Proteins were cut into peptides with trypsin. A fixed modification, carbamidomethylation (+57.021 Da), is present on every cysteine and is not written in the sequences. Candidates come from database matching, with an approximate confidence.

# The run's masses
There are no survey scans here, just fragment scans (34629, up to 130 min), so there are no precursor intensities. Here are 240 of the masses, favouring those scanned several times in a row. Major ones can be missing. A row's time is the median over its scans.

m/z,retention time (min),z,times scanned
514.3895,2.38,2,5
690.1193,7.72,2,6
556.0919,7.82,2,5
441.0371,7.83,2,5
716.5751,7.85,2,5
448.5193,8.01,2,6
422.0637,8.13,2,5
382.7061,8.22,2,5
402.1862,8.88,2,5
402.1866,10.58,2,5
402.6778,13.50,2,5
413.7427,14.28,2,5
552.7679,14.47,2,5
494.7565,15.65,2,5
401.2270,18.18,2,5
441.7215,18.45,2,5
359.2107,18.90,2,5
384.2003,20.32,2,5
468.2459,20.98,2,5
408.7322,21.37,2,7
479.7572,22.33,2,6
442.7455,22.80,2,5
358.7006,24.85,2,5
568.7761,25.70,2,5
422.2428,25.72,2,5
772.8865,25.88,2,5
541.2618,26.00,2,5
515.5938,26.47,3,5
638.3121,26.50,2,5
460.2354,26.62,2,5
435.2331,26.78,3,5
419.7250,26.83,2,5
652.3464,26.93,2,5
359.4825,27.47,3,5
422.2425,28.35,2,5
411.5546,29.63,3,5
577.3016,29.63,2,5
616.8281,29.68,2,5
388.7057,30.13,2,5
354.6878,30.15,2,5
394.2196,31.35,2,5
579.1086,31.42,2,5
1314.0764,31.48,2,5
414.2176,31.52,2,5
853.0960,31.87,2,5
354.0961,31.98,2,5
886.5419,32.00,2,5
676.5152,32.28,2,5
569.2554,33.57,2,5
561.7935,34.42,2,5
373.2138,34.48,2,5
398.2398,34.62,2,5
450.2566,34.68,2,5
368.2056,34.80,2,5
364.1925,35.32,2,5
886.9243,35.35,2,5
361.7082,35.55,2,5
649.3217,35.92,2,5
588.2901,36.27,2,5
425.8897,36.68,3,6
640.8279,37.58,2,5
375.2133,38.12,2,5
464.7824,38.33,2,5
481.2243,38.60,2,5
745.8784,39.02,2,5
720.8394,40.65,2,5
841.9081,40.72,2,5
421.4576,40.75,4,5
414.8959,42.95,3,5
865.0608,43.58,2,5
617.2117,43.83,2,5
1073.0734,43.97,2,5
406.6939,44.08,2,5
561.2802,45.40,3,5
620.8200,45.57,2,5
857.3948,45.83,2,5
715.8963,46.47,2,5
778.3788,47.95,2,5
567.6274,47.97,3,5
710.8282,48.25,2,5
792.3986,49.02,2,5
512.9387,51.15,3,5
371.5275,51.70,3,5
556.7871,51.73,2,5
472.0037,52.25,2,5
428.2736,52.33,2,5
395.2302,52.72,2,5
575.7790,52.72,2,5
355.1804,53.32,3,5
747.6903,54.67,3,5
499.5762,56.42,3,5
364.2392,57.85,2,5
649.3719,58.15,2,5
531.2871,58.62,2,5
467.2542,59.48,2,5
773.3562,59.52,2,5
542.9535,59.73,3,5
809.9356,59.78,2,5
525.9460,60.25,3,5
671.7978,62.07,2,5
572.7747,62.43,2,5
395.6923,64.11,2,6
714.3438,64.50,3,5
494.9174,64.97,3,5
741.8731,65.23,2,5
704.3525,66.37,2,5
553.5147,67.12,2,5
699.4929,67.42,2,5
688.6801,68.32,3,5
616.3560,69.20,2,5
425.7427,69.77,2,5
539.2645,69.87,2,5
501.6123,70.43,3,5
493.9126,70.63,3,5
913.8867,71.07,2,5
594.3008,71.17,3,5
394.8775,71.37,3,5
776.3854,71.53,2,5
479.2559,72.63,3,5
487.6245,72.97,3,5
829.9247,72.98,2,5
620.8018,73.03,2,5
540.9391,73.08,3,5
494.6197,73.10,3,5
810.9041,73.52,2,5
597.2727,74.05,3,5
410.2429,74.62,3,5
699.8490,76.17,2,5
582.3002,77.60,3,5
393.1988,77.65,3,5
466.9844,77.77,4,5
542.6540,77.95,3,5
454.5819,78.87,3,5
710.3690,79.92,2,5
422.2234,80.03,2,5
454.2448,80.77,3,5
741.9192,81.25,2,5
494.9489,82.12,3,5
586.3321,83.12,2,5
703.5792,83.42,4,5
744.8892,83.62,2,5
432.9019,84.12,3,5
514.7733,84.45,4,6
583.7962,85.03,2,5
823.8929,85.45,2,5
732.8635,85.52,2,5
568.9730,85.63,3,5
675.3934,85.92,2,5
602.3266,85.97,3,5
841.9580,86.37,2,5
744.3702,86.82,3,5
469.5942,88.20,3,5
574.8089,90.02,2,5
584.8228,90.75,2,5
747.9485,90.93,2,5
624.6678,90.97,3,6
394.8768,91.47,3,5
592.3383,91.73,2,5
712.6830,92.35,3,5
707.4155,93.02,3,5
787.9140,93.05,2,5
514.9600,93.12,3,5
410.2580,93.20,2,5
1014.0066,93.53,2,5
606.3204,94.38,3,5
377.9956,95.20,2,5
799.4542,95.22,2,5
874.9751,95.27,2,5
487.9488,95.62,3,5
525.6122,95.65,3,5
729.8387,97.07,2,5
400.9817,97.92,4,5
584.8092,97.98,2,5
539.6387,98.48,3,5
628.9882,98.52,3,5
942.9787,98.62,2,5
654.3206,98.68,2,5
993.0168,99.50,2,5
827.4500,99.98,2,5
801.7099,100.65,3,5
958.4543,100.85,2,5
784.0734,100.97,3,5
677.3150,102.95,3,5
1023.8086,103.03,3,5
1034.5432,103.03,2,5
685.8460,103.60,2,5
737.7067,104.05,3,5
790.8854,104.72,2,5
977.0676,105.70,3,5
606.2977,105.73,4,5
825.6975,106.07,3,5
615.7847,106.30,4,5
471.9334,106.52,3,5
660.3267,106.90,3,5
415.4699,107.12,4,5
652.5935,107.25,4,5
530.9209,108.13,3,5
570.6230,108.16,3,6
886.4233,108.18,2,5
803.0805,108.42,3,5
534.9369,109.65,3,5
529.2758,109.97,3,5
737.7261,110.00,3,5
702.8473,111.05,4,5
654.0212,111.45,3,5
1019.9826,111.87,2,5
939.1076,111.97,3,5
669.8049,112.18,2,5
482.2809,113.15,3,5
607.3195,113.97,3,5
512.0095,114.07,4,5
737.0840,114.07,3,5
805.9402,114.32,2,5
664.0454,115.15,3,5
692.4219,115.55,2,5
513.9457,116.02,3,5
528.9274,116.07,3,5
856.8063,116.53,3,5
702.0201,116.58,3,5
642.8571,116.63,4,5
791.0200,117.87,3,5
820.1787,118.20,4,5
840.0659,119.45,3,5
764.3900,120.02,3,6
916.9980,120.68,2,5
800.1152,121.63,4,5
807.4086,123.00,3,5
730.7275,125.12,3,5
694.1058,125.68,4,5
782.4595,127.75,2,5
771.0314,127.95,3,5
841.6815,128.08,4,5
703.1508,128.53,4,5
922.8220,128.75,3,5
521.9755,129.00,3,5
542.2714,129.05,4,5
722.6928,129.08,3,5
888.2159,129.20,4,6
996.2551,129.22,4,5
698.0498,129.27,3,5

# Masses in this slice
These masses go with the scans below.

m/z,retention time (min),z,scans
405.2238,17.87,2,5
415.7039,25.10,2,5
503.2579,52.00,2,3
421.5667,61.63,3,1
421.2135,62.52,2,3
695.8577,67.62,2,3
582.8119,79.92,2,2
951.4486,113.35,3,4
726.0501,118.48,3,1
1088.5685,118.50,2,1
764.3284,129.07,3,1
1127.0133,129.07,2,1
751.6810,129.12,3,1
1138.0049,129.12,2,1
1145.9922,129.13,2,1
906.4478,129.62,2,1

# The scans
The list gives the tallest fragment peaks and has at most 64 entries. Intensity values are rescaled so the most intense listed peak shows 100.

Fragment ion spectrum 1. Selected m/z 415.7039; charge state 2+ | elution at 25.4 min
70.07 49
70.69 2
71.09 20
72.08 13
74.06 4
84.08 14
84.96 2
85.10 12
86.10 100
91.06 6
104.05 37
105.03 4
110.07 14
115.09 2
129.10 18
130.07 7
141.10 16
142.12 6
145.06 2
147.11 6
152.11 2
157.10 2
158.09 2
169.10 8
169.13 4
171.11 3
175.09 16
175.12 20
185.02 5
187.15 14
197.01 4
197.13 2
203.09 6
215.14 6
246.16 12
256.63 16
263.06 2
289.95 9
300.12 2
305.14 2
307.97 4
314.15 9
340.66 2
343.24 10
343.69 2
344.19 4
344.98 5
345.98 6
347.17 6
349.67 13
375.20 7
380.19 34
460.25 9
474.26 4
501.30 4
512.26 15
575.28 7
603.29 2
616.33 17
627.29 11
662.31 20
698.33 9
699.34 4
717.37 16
Leading candidate: APSDLGDR
Est. probability: 99%
What each peak is: {"70.07": "Imm-P", "86.10": "Imm-L/I", "141.10": "a(2)", "158.09": "y(1)-NH3", "169.10": "b(2)", "175.12": "y(1)", "300.12": "int(PSD)", "347.17": "y(3)", "380.19": "y(7)^2", "460.25": "y(4)", "575.28": "y(5)", "662.31": "y(6)"}

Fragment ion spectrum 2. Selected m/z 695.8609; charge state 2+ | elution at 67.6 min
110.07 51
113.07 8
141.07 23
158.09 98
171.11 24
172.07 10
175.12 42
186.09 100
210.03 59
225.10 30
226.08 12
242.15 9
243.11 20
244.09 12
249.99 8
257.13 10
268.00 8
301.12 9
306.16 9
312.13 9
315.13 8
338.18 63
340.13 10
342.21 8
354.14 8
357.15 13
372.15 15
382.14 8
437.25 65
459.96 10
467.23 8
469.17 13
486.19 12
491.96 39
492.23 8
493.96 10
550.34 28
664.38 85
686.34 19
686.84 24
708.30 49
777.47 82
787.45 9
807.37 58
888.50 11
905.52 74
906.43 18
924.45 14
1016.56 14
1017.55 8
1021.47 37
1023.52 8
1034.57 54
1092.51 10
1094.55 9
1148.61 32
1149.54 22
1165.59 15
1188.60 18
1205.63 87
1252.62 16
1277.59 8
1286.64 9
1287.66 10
Leading candidate: NAGNEQLNIVYR
Est. probability: 99%
What each peak is: {"158.09": "a(2)", "172.07": "int(GN)", "175.12": "y(1)", "186.09": "b(2)", "225.10": "b(3)-H2O", "226.08": "b(3)-NH3", "242.15": "int(QL)", "243.11": "b(3)", "244.09": "int(NE)", "301.12": "int(GNE)", "338.18": "y(2)", "340.13": "b(4)-NH3", "354.14": "int(NEQ-H2O)", "357.15": "b(4)", "372.15": "int(NEQ)", "437.25": "y(3)", "469.17": "b(5)-NH3", "486.19": "b(5)", "550.34": "y(4)", "664.38": "y(5)", "777.47": "y(6)", "888.50": "y(7)-NH3", "905.52": "y(7)", "1016.56": "y(8)-H2O", "1017.55": "y(8)-NH3", "1034.57": "y(8)", "1148.61": "y(9)", "1188.60": "y(10)-NH3", "1205.63": "y(10)"}
Another precursor seems to contribute: HSAAVADEYLSAR (2+, m/z 695.34): y(8) 924.45, y(9) 1023.52, y(10) 1094.55, y(11) 1165.59, y(12) 1252.62

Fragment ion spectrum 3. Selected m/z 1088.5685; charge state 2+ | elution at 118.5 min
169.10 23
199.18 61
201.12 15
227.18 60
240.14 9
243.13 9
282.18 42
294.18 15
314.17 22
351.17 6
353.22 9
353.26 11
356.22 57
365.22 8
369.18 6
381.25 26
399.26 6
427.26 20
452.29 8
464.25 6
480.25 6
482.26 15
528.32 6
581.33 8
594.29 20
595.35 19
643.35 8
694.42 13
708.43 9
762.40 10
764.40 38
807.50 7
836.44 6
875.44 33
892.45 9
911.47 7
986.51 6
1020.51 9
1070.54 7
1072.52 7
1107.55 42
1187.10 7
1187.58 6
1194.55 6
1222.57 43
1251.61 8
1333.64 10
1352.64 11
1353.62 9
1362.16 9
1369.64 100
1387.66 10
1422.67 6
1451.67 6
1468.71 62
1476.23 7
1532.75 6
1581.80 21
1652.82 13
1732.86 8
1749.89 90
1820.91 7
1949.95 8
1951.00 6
Leading candidate: IIEAPALVFDSQQGLNDAFK
Est. probability: 99%
What each peak is: {"169.10": "int(AP)", "199.18": "a(2)", "227.18": "b(2)", "240.14": "int(APA)", "243.13": "int(IE)", "282.18": "int(PAL)", "294.18": "y(2)", "314.17": "int(IEA)", "353.22": "int(APAL)", "356.22": "b(3)", "365.22": "y(3)", "369.18": "int(EAPA)", "381.25": "int(PALV)", "399.26": "a(4)", "427.26": "b(4)", "480.25": "y(4)", "528.32": "int(PALVF)", "594.29": "y(5)", "643.35": "int(PALVFD)", "708.43": "b(7)", "764.40": "y(7)", "807.50": "b(8)", "875.44": "y(16)^2", "892.45": "y(8)", "1020.51": "y(9)", "1107.55": "y(10)", "1222.57": "y(11)", "1369.64": "y(12)", "1451.67": "y(13)-NH3", "1468.71": "y(13)", "1581.80": "y(14)", "1652.82": "y(15)", "1732.86": "y(16)-NH3", "1749.89": "y(16)", "1820.91": "y(17)"}

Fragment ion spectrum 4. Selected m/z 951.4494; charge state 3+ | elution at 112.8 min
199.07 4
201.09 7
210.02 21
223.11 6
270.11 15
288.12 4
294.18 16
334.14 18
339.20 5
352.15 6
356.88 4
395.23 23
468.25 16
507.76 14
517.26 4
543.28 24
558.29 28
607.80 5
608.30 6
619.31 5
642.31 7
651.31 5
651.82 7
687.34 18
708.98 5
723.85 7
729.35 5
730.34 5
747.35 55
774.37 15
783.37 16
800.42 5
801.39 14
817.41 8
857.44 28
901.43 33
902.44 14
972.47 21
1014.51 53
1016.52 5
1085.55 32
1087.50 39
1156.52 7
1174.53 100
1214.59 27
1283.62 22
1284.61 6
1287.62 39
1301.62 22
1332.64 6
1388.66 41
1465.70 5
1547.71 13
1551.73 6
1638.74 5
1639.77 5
Leading candidate: KGTTETEPGLAESYTISDDGLEYTFK
Est. probability: 99%
What each peak is: {"201.09": "int(AE)", "270.11": "int(AES-H2O)", "288.12": "int(AES)", "294.18": "y(2)", "334.14": "int(SYT-H2O)", "339.20": "int(PGLA)", "352.15": "int(SYT)", "395.23": "y(3)", "468.25": "int(PGLAE)", "507.76": "b(10)^2", "517.26": "b(5)", "543.28": "b(11)^2", "558.29": "y(4)", "607.80": "b(12)^2", "608.30": "b(12)^2 M+1", "642.31": "b(13)-H2O^2", "651.31": "b(13)^2", "651.82": "b(13)^2 M+1", "687.34": "y(5)", "723.85": "b(14)-H2O^2", "729.35": "b(7)-H2O", "730.34": "b(7)-NH3", "747.35": "b(7)", "774.37": "b(15)-H2O^2", "783.37": "b(15)^2", "800.42": "y(6)", "857.44": "y(7)", "901.43": "b(9)", "972.47": "y(8)", "1014.51": "b(10)", "1085.55": "b(11)", "1087.50": "y(9)", "1156.52": "y(10)-H2O", "1174.53": "y(10)", "1214.59": "b(12)", "1283.62": "b(13)-H2O", "1284.61": "b(13)-NH3", "1287.62": "y(11)", "1301.62": "b(13)", "1388.66": "y(12)", "1547.71": "b(15)-H2O", "1551.73": "y(13)", "1638.74": "y(14)"}

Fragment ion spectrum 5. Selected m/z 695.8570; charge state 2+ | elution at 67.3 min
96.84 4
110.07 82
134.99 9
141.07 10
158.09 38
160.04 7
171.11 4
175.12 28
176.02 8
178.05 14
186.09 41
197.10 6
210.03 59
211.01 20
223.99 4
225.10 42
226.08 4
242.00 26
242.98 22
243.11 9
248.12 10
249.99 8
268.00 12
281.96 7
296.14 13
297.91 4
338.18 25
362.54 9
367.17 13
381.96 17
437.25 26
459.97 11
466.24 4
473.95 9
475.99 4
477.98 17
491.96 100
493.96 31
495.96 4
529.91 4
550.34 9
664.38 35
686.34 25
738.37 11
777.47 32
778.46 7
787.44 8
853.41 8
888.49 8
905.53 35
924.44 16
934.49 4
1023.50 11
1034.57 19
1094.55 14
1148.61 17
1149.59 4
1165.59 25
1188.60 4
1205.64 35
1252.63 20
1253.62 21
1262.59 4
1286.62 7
The same precursor as scan 2 and at about the same time. The peaks in common include that scan's y(3), y(4), y(5), y(6), y(7), y(8), y(9) and y(10).
Leading candidate: NAGNEQLNIVYR
Est. probability: 99%
What each peak is: {"158.09": "a(2)", "175.12": "y(1)", "186.09": "b(2)", "225.10": "b(3)-H2O", "226.08": "b(3)-NH3", "243.11": "b(3)", "338.18": "y(2)", "437.25": "y(3)", "550.34": "y(4)", "664.38": "y(5)", "777.47": "y(6)", "888.49": "y(7)-NH3", "905.53": "y(7)", "1034.57": "y(8)", "1148.61": "y(9)", "1188.60": "y(10)-NH3", "1205.64": "y(10)"}

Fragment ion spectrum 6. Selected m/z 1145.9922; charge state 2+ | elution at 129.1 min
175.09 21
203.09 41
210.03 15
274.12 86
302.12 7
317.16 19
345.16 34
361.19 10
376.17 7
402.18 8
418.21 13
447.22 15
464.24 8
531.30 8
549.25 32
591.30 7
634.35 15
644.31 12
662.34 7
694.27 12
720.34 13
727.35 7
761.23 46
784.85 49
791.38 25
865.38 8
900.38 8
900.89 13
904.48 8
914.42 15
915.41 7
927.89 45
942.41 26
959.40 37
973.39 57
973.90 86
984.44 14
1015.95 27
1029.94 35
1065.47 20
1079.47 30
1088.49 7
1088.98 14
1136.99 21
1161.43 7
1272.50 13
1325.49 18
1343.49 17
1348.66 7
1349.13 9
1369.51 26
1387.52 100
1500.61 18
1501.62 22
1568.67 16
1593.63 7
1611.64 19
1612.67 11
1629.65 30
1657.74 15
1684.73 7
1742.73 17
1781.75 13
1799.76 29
Leading candidate: AMAAFGIEIPETLADCGCIVD with a potassium ion in place of a proton (+37.956 Da) (unlocalised)
Est. probability: 90%
What each peak is: {"175.09": "a(2)", "203.09": "b(2)", "274.12": "b(3)", "317.16": "a(4)", "345.16": "b(4)", "549.25": "b(6)", "662.34": "b(7)", "791.38": "b(8)", "1136.99": "parent-H2O^2", "1161.43": "y(10)", "1369.51": "y(12)-H2O", "1387.52": "y(12)", "1500.61": "y(13)", "1611.64": "y(14)-H2O", "1629.65": "y(14)", "1742.73": "y(15)", "1781.75": "y(16)-H2O", "1799.76": "y(16)"}

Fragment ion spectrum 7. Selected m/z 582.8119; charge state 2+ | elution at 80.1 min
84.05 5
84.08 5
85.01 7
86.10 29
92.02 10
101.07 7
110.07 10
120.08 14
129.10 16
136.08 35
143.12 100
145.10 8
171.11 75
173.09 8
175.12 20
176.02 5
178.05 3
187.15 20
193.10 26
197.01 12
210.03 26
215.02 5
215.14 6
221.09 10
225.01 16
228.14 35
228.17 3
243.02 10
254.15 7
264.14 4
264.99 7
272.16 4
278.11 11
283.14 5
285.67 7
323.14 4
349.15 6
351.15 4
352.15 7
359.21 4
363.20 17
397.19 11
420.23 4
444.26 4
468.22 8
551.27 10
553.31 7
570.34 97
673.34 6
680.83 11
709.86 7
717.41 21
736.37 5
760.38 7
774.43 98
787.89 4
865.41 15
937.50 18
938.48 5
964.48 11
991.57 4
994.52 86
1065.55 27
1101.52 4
Leading candidate: VAGYGFPNALR
Est. probability: 99%
What each peak is: {"86.10": "Imm-L/I", "120.08": "Imm-F", "136.08": "Imm-Y", "143.12": "a(2)", "171.11": "b(2)", "175.12": "y(1)", "193.10": "int(GY-CO)", "221.09": "int(GY)", "228.14": "b(3)", "278.11": "int(GYG)", "283.14": "int(PNA)", "285.67": "y(5)^2", "349.15": "int(AGYG)", "359.21": "y(6)^2", "553.31": "y(5)-NH3", "570.34": "y(5)", "717.41": "y(6)", "774.43": "y(7)", "937.50": "y(8)", "994.52": "y(9)", "1065.55": "y(10)"}

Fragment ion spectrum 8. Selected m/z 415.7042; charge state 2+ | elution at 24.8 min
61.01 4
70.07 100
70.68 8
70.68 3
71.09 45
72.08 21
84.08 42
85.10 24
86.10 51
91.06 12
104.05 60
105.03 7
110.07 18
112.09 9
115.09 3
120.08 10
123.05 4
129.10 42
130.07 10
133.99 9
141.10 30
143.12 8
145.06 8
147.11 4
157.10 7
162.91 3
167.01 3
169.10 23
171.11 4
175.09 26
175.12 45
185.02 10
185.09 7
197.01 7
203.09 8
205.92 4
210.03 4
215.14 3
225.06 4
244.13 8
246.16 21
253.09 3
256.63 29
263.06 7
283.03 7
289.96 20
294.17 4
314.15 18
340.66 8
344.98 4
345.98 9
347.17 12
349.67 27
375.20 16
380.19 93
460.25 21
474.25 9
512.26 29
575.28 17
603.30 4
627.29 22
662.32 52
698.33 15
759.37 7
Same precursor as scan 1. Shared peaks include that scan's b(2), y(1), y(3), y(4), y(5), y(6) and y(7)^2.
Leading candidate: APSDLGDR
Est. probability: 99%
What each peak is: {"70.07": "Imm-P", "86.10": "Imm-L/I", "112.09": "Imm-R-NH3", "141.10": "a(2)", "169.10": "b(2)", "175.12": "y(1)", "347.17": "y(3)", "380.19": "y(7)^2", "460.25": "y(4)", "575.28": "y(5)", "662.32": "y(6)", "759.37": "y(7)"}

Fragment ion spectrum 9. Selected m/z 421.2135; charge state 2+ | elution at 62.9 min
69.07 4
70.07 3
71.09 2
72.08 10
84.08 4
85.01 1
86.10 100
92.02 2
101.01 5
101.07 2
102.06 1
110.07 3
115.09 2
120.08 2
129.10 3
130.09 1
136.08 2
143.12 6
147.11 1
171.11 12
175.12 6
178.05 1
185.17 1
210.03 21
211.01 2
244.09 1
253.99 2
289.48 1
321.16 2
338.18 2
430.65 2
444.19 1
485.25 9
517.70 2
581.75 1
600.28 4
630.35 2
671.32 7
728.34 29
Leading candidate: IGADFYR
Est. probability: 99%
What each peak is: {"86.10": "Imm-L/I", "120.08": "Imm-F", "136.08": "Imm-Y", "143.12": "a(2)", "171.11": "b(2)", "175.12": "y(1)", "244.09": "int(GAD)", "321.16": "y(2)-NH3", "338.18": "y(2)", "485.25": "y(3)", "600.28": "y(4)", "671.32": "y(5)", "728.34": "y(6)"}

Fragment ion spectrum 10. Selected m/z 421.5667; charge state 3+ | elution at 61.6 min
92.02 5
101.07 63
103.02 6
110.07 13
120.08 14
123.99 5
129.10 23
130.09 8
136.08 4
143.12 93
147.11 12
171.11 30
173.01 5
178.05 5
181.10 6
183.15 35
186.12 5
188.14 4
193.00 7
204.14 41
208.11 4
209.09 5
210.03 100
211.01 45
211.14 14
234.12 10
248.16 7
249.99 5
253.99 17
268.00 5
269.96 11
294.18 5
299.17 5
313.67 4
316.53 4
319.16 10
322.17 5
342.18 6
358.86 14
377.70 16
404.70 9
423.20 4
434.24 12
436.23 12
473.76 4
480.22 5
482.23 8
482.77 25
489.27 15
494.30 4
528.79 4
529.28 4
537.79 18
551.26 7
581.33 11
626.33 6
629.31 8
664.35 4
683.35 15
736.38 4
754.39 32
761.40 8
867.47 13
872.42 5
Leading candidate: GLQPLAGHGLDGK
Est. probability: 99%
What each peak is: {"101.07": "Imm-Q", "110.07": "Imm-H", "129.10": "y(1)-H2O", "130.09": "y(1)-NH3", "143.12": "a(2)", "147.11": "y(1)", "171.11": "b(2)", "183.15": "int(PL-CO)", "186.12": "y(2)-H2O", "204.14": "y(2)", "211.14": "int(PL)", "299.17": "b(3)", "313.67": "y(6)^2", "319.16": "y(3)", "342.18": "y(7)^2", "377.70": "y(8)^2", "423.20": "int(HGLD)", "434.24": "y(9)^2", "473.76": "y(10)-H2O^2", "482.77": "y(10)^2", "489.27": "y(5)", "537.79": "y(11)-H2O^2", "626.33": "y(6)", "683.35": "y(7)", "736.38": "y(8)-H2O", "754.39": "y(8)", "867.47": "y(9)"}

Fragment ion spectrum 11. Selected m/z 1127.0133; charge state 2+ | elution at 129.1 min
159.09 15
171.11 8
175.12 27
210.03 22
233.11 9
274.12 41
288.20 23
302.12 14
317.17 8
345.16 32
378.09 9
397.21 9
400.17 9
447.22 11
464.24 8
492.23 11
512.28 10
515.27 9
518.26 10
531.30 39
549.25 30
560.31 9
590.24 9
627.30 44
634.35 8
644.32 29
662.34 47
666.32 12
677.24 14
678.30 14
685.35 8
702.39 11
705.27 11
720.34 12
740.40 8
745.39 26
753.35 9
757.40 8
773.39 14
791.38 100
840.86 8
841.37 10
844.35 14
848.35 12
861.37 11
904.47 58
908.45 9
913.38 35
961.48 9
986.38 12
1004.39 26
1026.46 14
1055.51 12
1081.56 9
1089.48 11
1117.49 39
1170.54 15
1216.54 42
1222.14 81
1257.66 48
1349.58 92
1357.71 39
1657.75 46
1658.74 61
Compared with scan 6, this peptide measures about 37.96 Da lighter. The peaks in common include scan 6's b(3), b(4), b(6), b(7) and b(8). Shifted by that mass: that scan's y(12) to 1349.58.
Leading candidate: AMAAFGIEIPETLADCGCIVD
Est. probability: 90%
What each peak is: {"233.11": "y(2)", "274.12": "b(3)", "317.17": "a(4)", "345.16": "b(4)", "378.09": "int(CGC)", "464.24": "a(5)", "492.23": "b(5)", "512.28": "int(PETLA)", "549.25": "b(6)", "627.30": "int(PETLAD)", "634.35": "a(7)", "644.32": "b(7)-H2O", "662.34": "b(7)", "705.27": "y(6)-H2O", "791.38": "b(8)", "904.47": "b(9)", "1349.58": "y(12)"}

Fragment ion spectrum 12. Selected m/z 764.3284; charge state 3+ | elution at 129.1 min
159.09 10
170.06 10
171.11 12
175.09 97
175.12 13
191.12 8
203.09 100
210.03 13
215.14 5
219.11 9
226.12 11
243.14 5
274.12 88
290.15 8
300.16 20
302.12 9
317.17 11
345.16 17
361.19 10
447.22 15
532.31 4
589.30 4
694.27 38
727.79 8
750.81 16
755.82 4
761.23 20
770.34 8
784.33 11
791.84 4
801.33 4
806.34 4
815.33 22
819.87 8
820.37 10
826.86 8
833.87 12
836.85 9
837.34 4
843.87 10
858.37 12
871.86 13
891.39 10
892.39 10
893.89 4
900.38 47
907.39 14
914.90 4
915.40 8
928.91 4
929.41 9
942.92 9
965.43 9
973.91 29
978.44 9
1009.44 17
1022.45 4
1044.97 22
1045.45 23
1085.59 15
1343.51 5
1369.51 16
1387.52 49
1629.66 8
Leading candidate: AMAAFGIEIPETLADCGCIVD + a calcium ion in place of two protons (+37.947 Da) (site open)
Est. probability: 40%
Next best: something else - 60%
What each peak is: {"175.09": "a(2)", "203.09": "b(2)", "274.12": "b(3)", "290.15": "int(AAF)", "300.16": "int(GIE)", "317.17": "a(4)", "345.16": "b(4)", "447.22": "int(FGIE)", "761.23": "y(6)", "1369.51": "y(12)-H2O", "1387.52": "y(12)", "1629.66": "y(14)"}

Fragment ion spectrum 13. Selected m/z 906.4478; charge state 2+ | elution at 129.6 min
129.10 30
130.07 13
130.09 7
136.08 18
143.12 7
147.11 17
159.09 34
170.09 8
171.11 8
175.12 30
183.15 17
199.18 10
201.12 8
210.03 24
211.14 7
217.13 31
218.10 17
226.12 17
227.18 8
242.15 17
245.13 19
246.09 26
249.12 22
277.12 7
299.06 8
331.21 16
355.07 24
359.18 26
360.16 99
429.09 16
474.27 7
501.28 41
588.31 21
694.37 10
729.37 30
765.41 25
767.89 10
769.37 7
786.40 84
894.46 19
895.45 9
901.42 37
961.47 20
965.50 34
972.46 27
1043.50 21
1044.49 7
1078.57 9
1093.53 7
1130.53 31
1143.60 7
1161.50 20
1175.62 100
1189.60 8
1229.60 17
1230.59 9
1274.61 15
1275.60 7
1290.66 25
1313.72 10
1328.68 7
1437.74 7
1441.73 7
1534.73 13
Leading candidate: EFPFDPLAEAGFMLAR picked at isotope +1
Est. probability: 99%
What each peak is: {"175.12": "y(1)", "249.12": "a(2)", "277.12": "b(2)", "360.16": "int(PFD)", "588.31": "y(11)^2", "694.37": "y(6)", "765.41": "y(7)", "767.89": "y(14)^2", "894.46": "y(8)", "965.50": "y(9)", "1078.57": "y(10)", "1175.62": "y(11)", "1290.66": "y(12)", "1437.74": "y(13)"}

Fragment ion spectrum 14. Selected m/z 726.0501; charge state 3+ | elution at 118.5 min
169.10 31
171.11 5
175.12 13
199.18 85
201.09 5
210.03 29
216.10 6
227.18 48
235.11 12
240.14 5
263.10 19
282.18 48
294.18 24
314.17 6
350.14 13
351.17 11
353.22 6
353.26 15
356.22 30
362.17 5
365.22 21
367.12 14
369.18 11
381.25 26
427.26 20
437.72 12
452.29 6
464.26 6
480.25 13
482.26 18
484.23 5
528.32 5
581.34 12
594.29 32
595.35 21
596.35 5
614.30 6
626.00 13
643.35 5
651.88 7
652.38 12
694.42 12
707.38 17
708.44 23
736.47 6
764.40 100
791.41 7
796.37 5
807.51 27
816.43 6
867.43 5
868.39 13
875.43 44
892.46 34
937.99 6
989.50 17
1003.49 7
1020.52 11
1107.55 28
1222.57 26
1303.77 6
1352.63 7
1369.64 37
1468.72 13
Same neutral mass as scan 3, at another charge and at about the same time. Shared peaks include scan 3's y(7), y(8), y(9), y(10), y(11), y(12), y(13) and y(16)^2.
Leading candidate: IIEAPALVFDSQQGLNDAFK
Est. probability: 99%
What each peak is: {"169.10": "int(AP)", "171.11": "int(GL)", "199.18": "a(2)", "201.09": "int(EA)", "216.10": "int(SQ)", "227.18": "b(2)", "235.11": "int(FD-CO)", "240.14": "int(APA)", "263.10": "int(FD)", "282.18": "int(PAL)", "294.18": "y(2)", "314.17": "int(IEA)", "350.14": "int(FDS)", "353.22": "int(APAL)", "356.22": "b(3)", "362.17": "int(VFD)", "365.22": "y(3)", "369.18": "int(EAPA)", "381.25": "int(PALV)", "427.26": "b(4)", "437.72": "y(8)-H2O^2", "480.25": "y(4)", "528.32": "int(PALVF)", "594.29": "y(5)", "595.35": "b(6)", "643.35": "int(PALVFD)", "707.38": "y(6)", "708.44": "b(7)", "764.40": "y(7)", "791.41": "y(14)^2", "807.51": "b(8)", "875.43": "y(16)^2", "892.46": "y(8)", "1003.49": "y(9)-NH3", "1020.52": "y(9)", "1107.55": "y(10)", "1222.57": "y(11)", "1352.63": "y(12)-NH3", "1369.64": "y(12)", "1468.72": "y(13)"}

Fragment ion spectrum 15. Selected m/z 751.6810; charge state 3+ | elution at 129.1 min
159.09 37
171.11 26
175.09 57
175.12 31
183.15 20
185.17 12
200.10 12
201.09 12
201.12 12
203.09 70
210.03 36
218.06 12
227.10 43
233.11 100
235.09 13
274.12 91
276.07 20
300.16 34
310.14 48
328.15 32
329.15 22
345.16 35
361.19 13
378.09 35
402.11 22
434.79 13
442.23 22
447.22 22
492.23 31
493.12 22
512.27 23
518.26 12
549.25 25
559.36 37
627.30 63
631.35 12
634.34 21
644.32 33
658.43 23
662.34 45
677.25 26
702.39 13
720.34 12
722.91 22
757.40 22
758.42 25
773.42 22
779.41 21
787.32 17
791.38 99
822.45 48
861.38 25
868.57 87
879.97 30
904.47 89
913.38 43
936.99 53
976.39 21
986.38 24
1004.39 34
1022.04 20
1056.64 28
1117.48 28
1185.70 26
Same neutral mass as scan 11, at another charge and at about the same time. Recurring here: scan 11's b(3), b(4), b(5), b(6), b(7), b(8), b(9) and y(2).
Leading candidate: AMAAFGIEIPETLADCGCIVD
Est. probability: 90%
What each peak is: {"175.09": "a(2)", "203.09": "b(2)", "233.11": "y(2)", "274.12": "b(3)", "300.16": "int(GIE)", "310.14": "int(PET-H2O)", "328.15": "int(PET)", "345.16": "b(4)", "378.09": "int(CGC)", "447.22": "int(FGIE)", "492.23": "b(5)", "493.12": "int(DCGC)", "512.27": "int(PETLA)", "549.25": "b(6)", "627.30": "int(PETLAD)", "634.34": "a(7)", "644.32": "b(7)-H2O", "662.34": "b(7)", "791.38": "b(8)", "904.47": "b(9)"}

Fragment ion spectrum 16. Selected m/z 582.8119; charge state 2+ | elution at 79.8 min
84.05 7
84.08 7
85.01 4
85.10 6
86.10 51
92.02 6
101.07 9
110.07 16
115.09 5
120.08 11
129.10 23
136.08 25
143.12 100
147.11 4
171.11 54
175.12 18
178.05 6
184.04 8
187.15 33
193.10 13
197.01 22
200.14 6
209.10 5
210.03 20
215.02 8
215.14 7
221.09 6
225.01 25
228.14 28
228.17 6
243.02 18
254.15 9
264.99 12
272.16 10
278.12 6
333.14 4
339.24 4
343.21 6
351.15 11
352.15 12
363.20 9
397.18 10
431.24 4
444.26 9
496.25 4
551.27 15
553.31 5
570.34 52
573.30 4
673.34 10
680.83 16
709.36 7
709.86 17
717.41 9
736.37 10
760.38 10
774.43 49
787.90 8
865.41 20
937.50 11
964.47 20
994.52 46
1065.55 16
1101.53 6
Same precursor as scan 7 and at about the same time. The peaks in common include scan 7's b(3), y(1), y(5), y(6), y(7), y(8), y(9) and y(10).
Leading candidate: VAGYGFPNALR
Est. probability: 99%
What each peak is: {"86.10": "Imm-L/I", "120.08": "Imm-F", "136.08": "Imm-Y", "143.12": "a(2)", "171.11": "b(2)", "175.12": "y(1)", "193.10": "int(GY-CO)", "200.14": "a(3)", "221.09": "int(GY)", "228.14": "b(3)", "278.12": "int(GYG)", "553.31": "y(5)-NH3", "570.34": "y(5)", "717.41": "y(6)", "774.43": "y(7)", "937.50": "y(8)", "994.52": "y(9)", "1065.55": "y(10)"}

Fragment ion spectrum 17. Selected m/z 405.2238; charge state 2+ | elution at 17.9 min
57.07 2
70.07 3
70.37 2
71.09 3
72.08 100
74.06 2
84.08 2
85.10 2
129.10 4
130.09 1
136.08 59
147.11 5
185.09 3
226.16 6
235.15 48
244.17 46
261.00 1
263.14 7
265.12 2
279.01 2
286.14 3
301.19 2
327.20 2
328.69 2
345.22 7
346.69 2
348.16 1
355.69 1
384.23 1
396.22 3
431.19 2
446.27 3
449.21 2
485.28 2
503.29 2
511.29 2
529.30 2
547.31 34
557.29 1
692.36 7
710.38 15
Leading candidate: VYTTTPK
Est. probability: 99%
What each peak is: {"70.07": "Imm-P", "72.08": "Imm-V", "74.06": "Imm-T", "84.08": "Imm-K-NH3", "129.10": "y(1)-H2O", "130.09": "y(1)-NH3", "136.08": "Imm-Y", "147.11": "y(1)", "226.16": "y(2)-H2O", "235.15": "a(2)", "244.17": "y(2)", "263.14": "b(2)", "265.12": "int(YT)", "327.20": "y(3)-H2O", "345.22": "y(3)", "346.69": "y(6)-H2O^2", "355.69": "y(6)^2", "396.22": "parent-H2O^2", "446.27": "y(4)", "529.30": "y(5)-H2O", "547.31": "y(5)", "692.36": "y(6)-H2O", "710.38": "y(6)"}

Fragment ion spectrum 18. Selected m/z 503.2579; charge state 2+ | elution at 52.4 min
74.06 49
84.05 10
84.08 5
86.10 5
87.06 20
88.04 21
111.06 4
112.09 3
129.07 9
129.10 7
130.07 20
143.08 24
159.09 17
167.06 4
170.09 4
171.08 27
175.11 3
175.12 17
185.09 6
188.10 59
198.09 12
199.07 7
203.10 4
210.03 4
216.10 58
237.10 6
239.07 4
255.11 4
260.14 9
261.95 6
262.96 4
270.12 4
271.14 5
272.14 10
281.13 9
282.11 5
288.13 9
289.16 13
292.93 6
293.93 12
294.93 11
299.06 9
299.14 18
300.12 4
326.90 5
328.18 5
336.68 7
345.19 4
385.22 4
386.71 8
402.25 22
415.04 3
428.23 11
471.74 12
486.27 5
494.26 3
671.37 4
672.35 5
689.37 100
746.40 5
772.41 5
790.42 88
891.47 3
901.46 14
Leading candidate: NTTWTINR
Est. probability: 99%
What each peak is: {"74.06": "Imm-T", "86.10": "Imm-L/I", "87.06": "a(1)", "112.09": "Imm-R-NH3", "159.09": "Imm-W", "175.11": "int(TT-CO)", "175.12": "y(1)", "185.09": "int(TT-H2O)", "188.10": "a(2)", "198.09": "b(2)-H2O", "199.07": "b(2)-NH3", "203.10": "int(TT)", "216.10": "b(2)", "260.14": "int(TW-CO)", "270.12": "int(TW-H2O)", "272.14": "y(2)-NH3", "288.13": "int(TW)", "289.16": "y(2)", "299.14": "b(3)-H2O", "300.12": "b(3)-NH3", "336.68": "y(5)-NH3^2", "345.19": "y(5)^2", "385.22": "y(3)-NH3", "386.71": "y(6)-H2O^2", "402.25": "y(3)", "486.27": "y(4)-NH3", "494.26": "parent-H2O^2", "671.37": "y(5)-H2O", "672.35": "y(5)-NH3", "689.37": "y(5)", "772.41": "y(6)-H2O", "790.42": "y(6)", "891.47": "y(7)"}

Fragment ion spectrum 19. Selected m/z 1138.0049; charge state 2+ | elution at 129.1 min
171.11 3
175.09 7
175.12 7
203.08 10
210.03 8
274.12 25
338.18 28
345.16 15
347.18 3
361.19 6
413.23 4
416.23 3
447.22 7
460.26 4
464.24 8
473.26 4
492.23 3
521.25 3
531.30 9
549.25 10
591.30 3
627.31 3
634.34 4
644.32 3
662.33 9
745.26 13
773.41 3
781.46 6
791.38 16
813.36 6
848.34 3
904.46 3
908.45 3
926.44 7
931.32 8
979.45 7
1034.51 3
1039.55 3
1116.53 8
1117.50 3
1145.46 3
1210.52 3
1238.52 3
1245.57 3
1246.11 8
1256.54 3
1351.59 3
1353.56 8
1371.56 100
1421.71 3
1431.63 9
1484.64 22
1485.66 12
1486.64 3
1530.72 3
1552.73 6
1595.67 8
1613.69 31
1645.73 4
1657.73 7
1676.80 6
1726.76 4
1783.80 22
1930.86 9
Relative to scan 15, the neutral mass is about 21.97 Da heavier. The peaks in common include scan 15's b(2), b(3), b(4), b(5), b(6), b(7), b(8) and b(9).
Leading candidate: AMAAFGIEIPETLADCGCIVD and a sodium ion in place of a proton (+21.982 Da), position not fixed by the fragments
Est. probability: 90%
What each peak is: {"171.11": "int(GI)", "175.09": "a(2)", "203.08": "b(2)", "274.12": "b(3)", "345.16": "b(4)", "347.18": "int(AAFG)", "464.24": "a(5)", "492.23": "b(5)", "521.25": "a(6)", "549.25": "b(6)", "634.34": "a(7)", "644.32": "b(7)-H2O", "662.33": "b(7)", "745.26": "y(6)", "791.38": "b(8)", "904.46": "b(9)", "931.32": "y(8)", "1145.46": "y(10)", "1353.56": "y(12)-H2O", "1371.56": "y(12)", "1484.64": "y(13)", "1595.67": "y(14)-H2O", "1613.69": "y(14)", "1726.76": "y(15)", "1783.80": "y(16)", "1930.86": "y(17)"}

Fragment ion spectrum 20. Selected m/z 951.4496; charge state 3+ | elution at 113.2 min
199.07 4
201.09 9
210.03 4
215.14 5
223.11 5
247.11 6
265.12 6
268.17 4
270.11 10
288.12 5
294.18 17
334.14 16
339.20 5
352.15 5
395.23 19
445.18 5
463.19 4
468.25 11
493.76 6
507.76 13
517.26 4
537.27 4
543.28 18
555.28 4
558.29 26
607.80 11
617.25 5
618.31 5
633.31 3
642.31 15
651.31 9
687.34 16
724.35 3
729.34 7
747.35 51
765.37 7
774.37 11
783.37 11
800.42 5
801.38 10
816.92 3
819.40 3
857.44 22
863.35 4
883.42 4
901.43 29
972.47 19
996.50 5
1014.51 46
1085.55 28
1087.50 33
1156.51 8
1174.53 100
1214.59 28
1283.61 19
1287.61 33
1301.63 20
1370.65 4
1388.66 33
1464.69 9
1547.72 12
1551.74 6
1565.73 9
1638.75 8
The same precursor as scan 4 and at about the same time. Recurring here: that scan's y(7), y(8), y(9), y(10), y(11), y(12), y(13) and y(14).
Leading candidate: KGTTETEPGLAESYTISDDGLEYTFK
Est. probability: 99%
What each peak is: {"201.09": "int(AE)", "215.14": "int(TI)", "247.11": "int(YT-H2O)", "265.12": "int(YT)", "268.17": "int(PGL)", "270.11": "int(AES-H2O)", "288.12": "int(AES)", "294.18": "y(2)", "334.14": "int(SYT-H2O)", "339.20": "int(PGLA)", "352.15": "int(SYT)", "395.23": "y(3)", "468.25": "int(PGLAE)", "507.76": "b(10)^2", "517.26": "b(5)", "543.28": "b(11)^2", "558.29": "y(4)", "607.80": "b(12)^2", "618.31": "b(6)", "642.31": "b(13)-H2O^2", "651.31": "b(13)^2", "687.34": "y(5)", "729.34": "b(7)-H2O", "747.35": "b(7)", "774.37": "b(15)-H2O^2", "783.37": "b(15)^2", "800.42": "y(6)", "857.44": "y(7)", "883.42": "b(17)^2", "901.43": "b(9)", "972.47": "y(8)", "996.50": "b(10)-H2O", "1014.51": "b(10)", "1085.55": "b(11)", "1087.50": "y(9)", "1156.51": "y(10)-H2O", "1174.53": "y(10)", "1214.59": "b(12)", "1287.61": "y(11)", "1301.63": "b(13)", "1370.65": "y(12)-H2O", "1388.66": "y(12)", "1464.69": "b(14)", "1547.72": "b(15)-H2O", "1551.74": "y(13)", "1565.73": "b(15)", "1638.75": "y(14)"}

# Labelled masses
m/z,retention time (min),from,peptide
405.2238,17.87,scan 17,VYTTTPK
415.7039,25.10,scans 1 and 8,APSDLGDR
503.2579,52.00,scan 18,NTTWTINR
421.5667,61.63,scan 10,GLQPLAGHGLDGK
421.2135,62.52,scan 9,IGADFYR
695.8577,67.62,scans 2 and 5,NAGNEQLNIVYR
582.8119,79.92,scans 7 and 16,VAGYGFPNALR
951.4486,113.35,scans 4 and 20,KGTTETEPGLAESYTISDDGLEYTFK
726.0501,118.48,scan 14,IIEAPALVFDSQQGLNDAFK
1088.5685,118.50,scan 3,IIEAPALVFDSQQGLNDAFK
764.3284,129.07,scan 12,"AMAAFGIEIPETLADCGCIVD plus a calcium ion in place of two protons (+37.947 Da), site not determined (only a guess)"
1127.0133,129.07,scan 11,AMAAFGIEIPETLADCGCIVD
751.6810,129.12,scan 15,AMAAFGIEIPETLADCGCIVD
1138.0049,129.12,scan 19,"AMAAFGIEIPETLADCGCIVD plus a sodium ion in place of a proton (+21.982 Da), site not determined"
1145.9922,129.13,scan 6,"AMAAFGIEIPETLADCGCIVD, carrying a potassium ion in place of a proton (+37.956 Da) at an undetermined site"
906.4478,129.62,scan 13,EFPFDPLAEAGFMLAR picked at isotope +1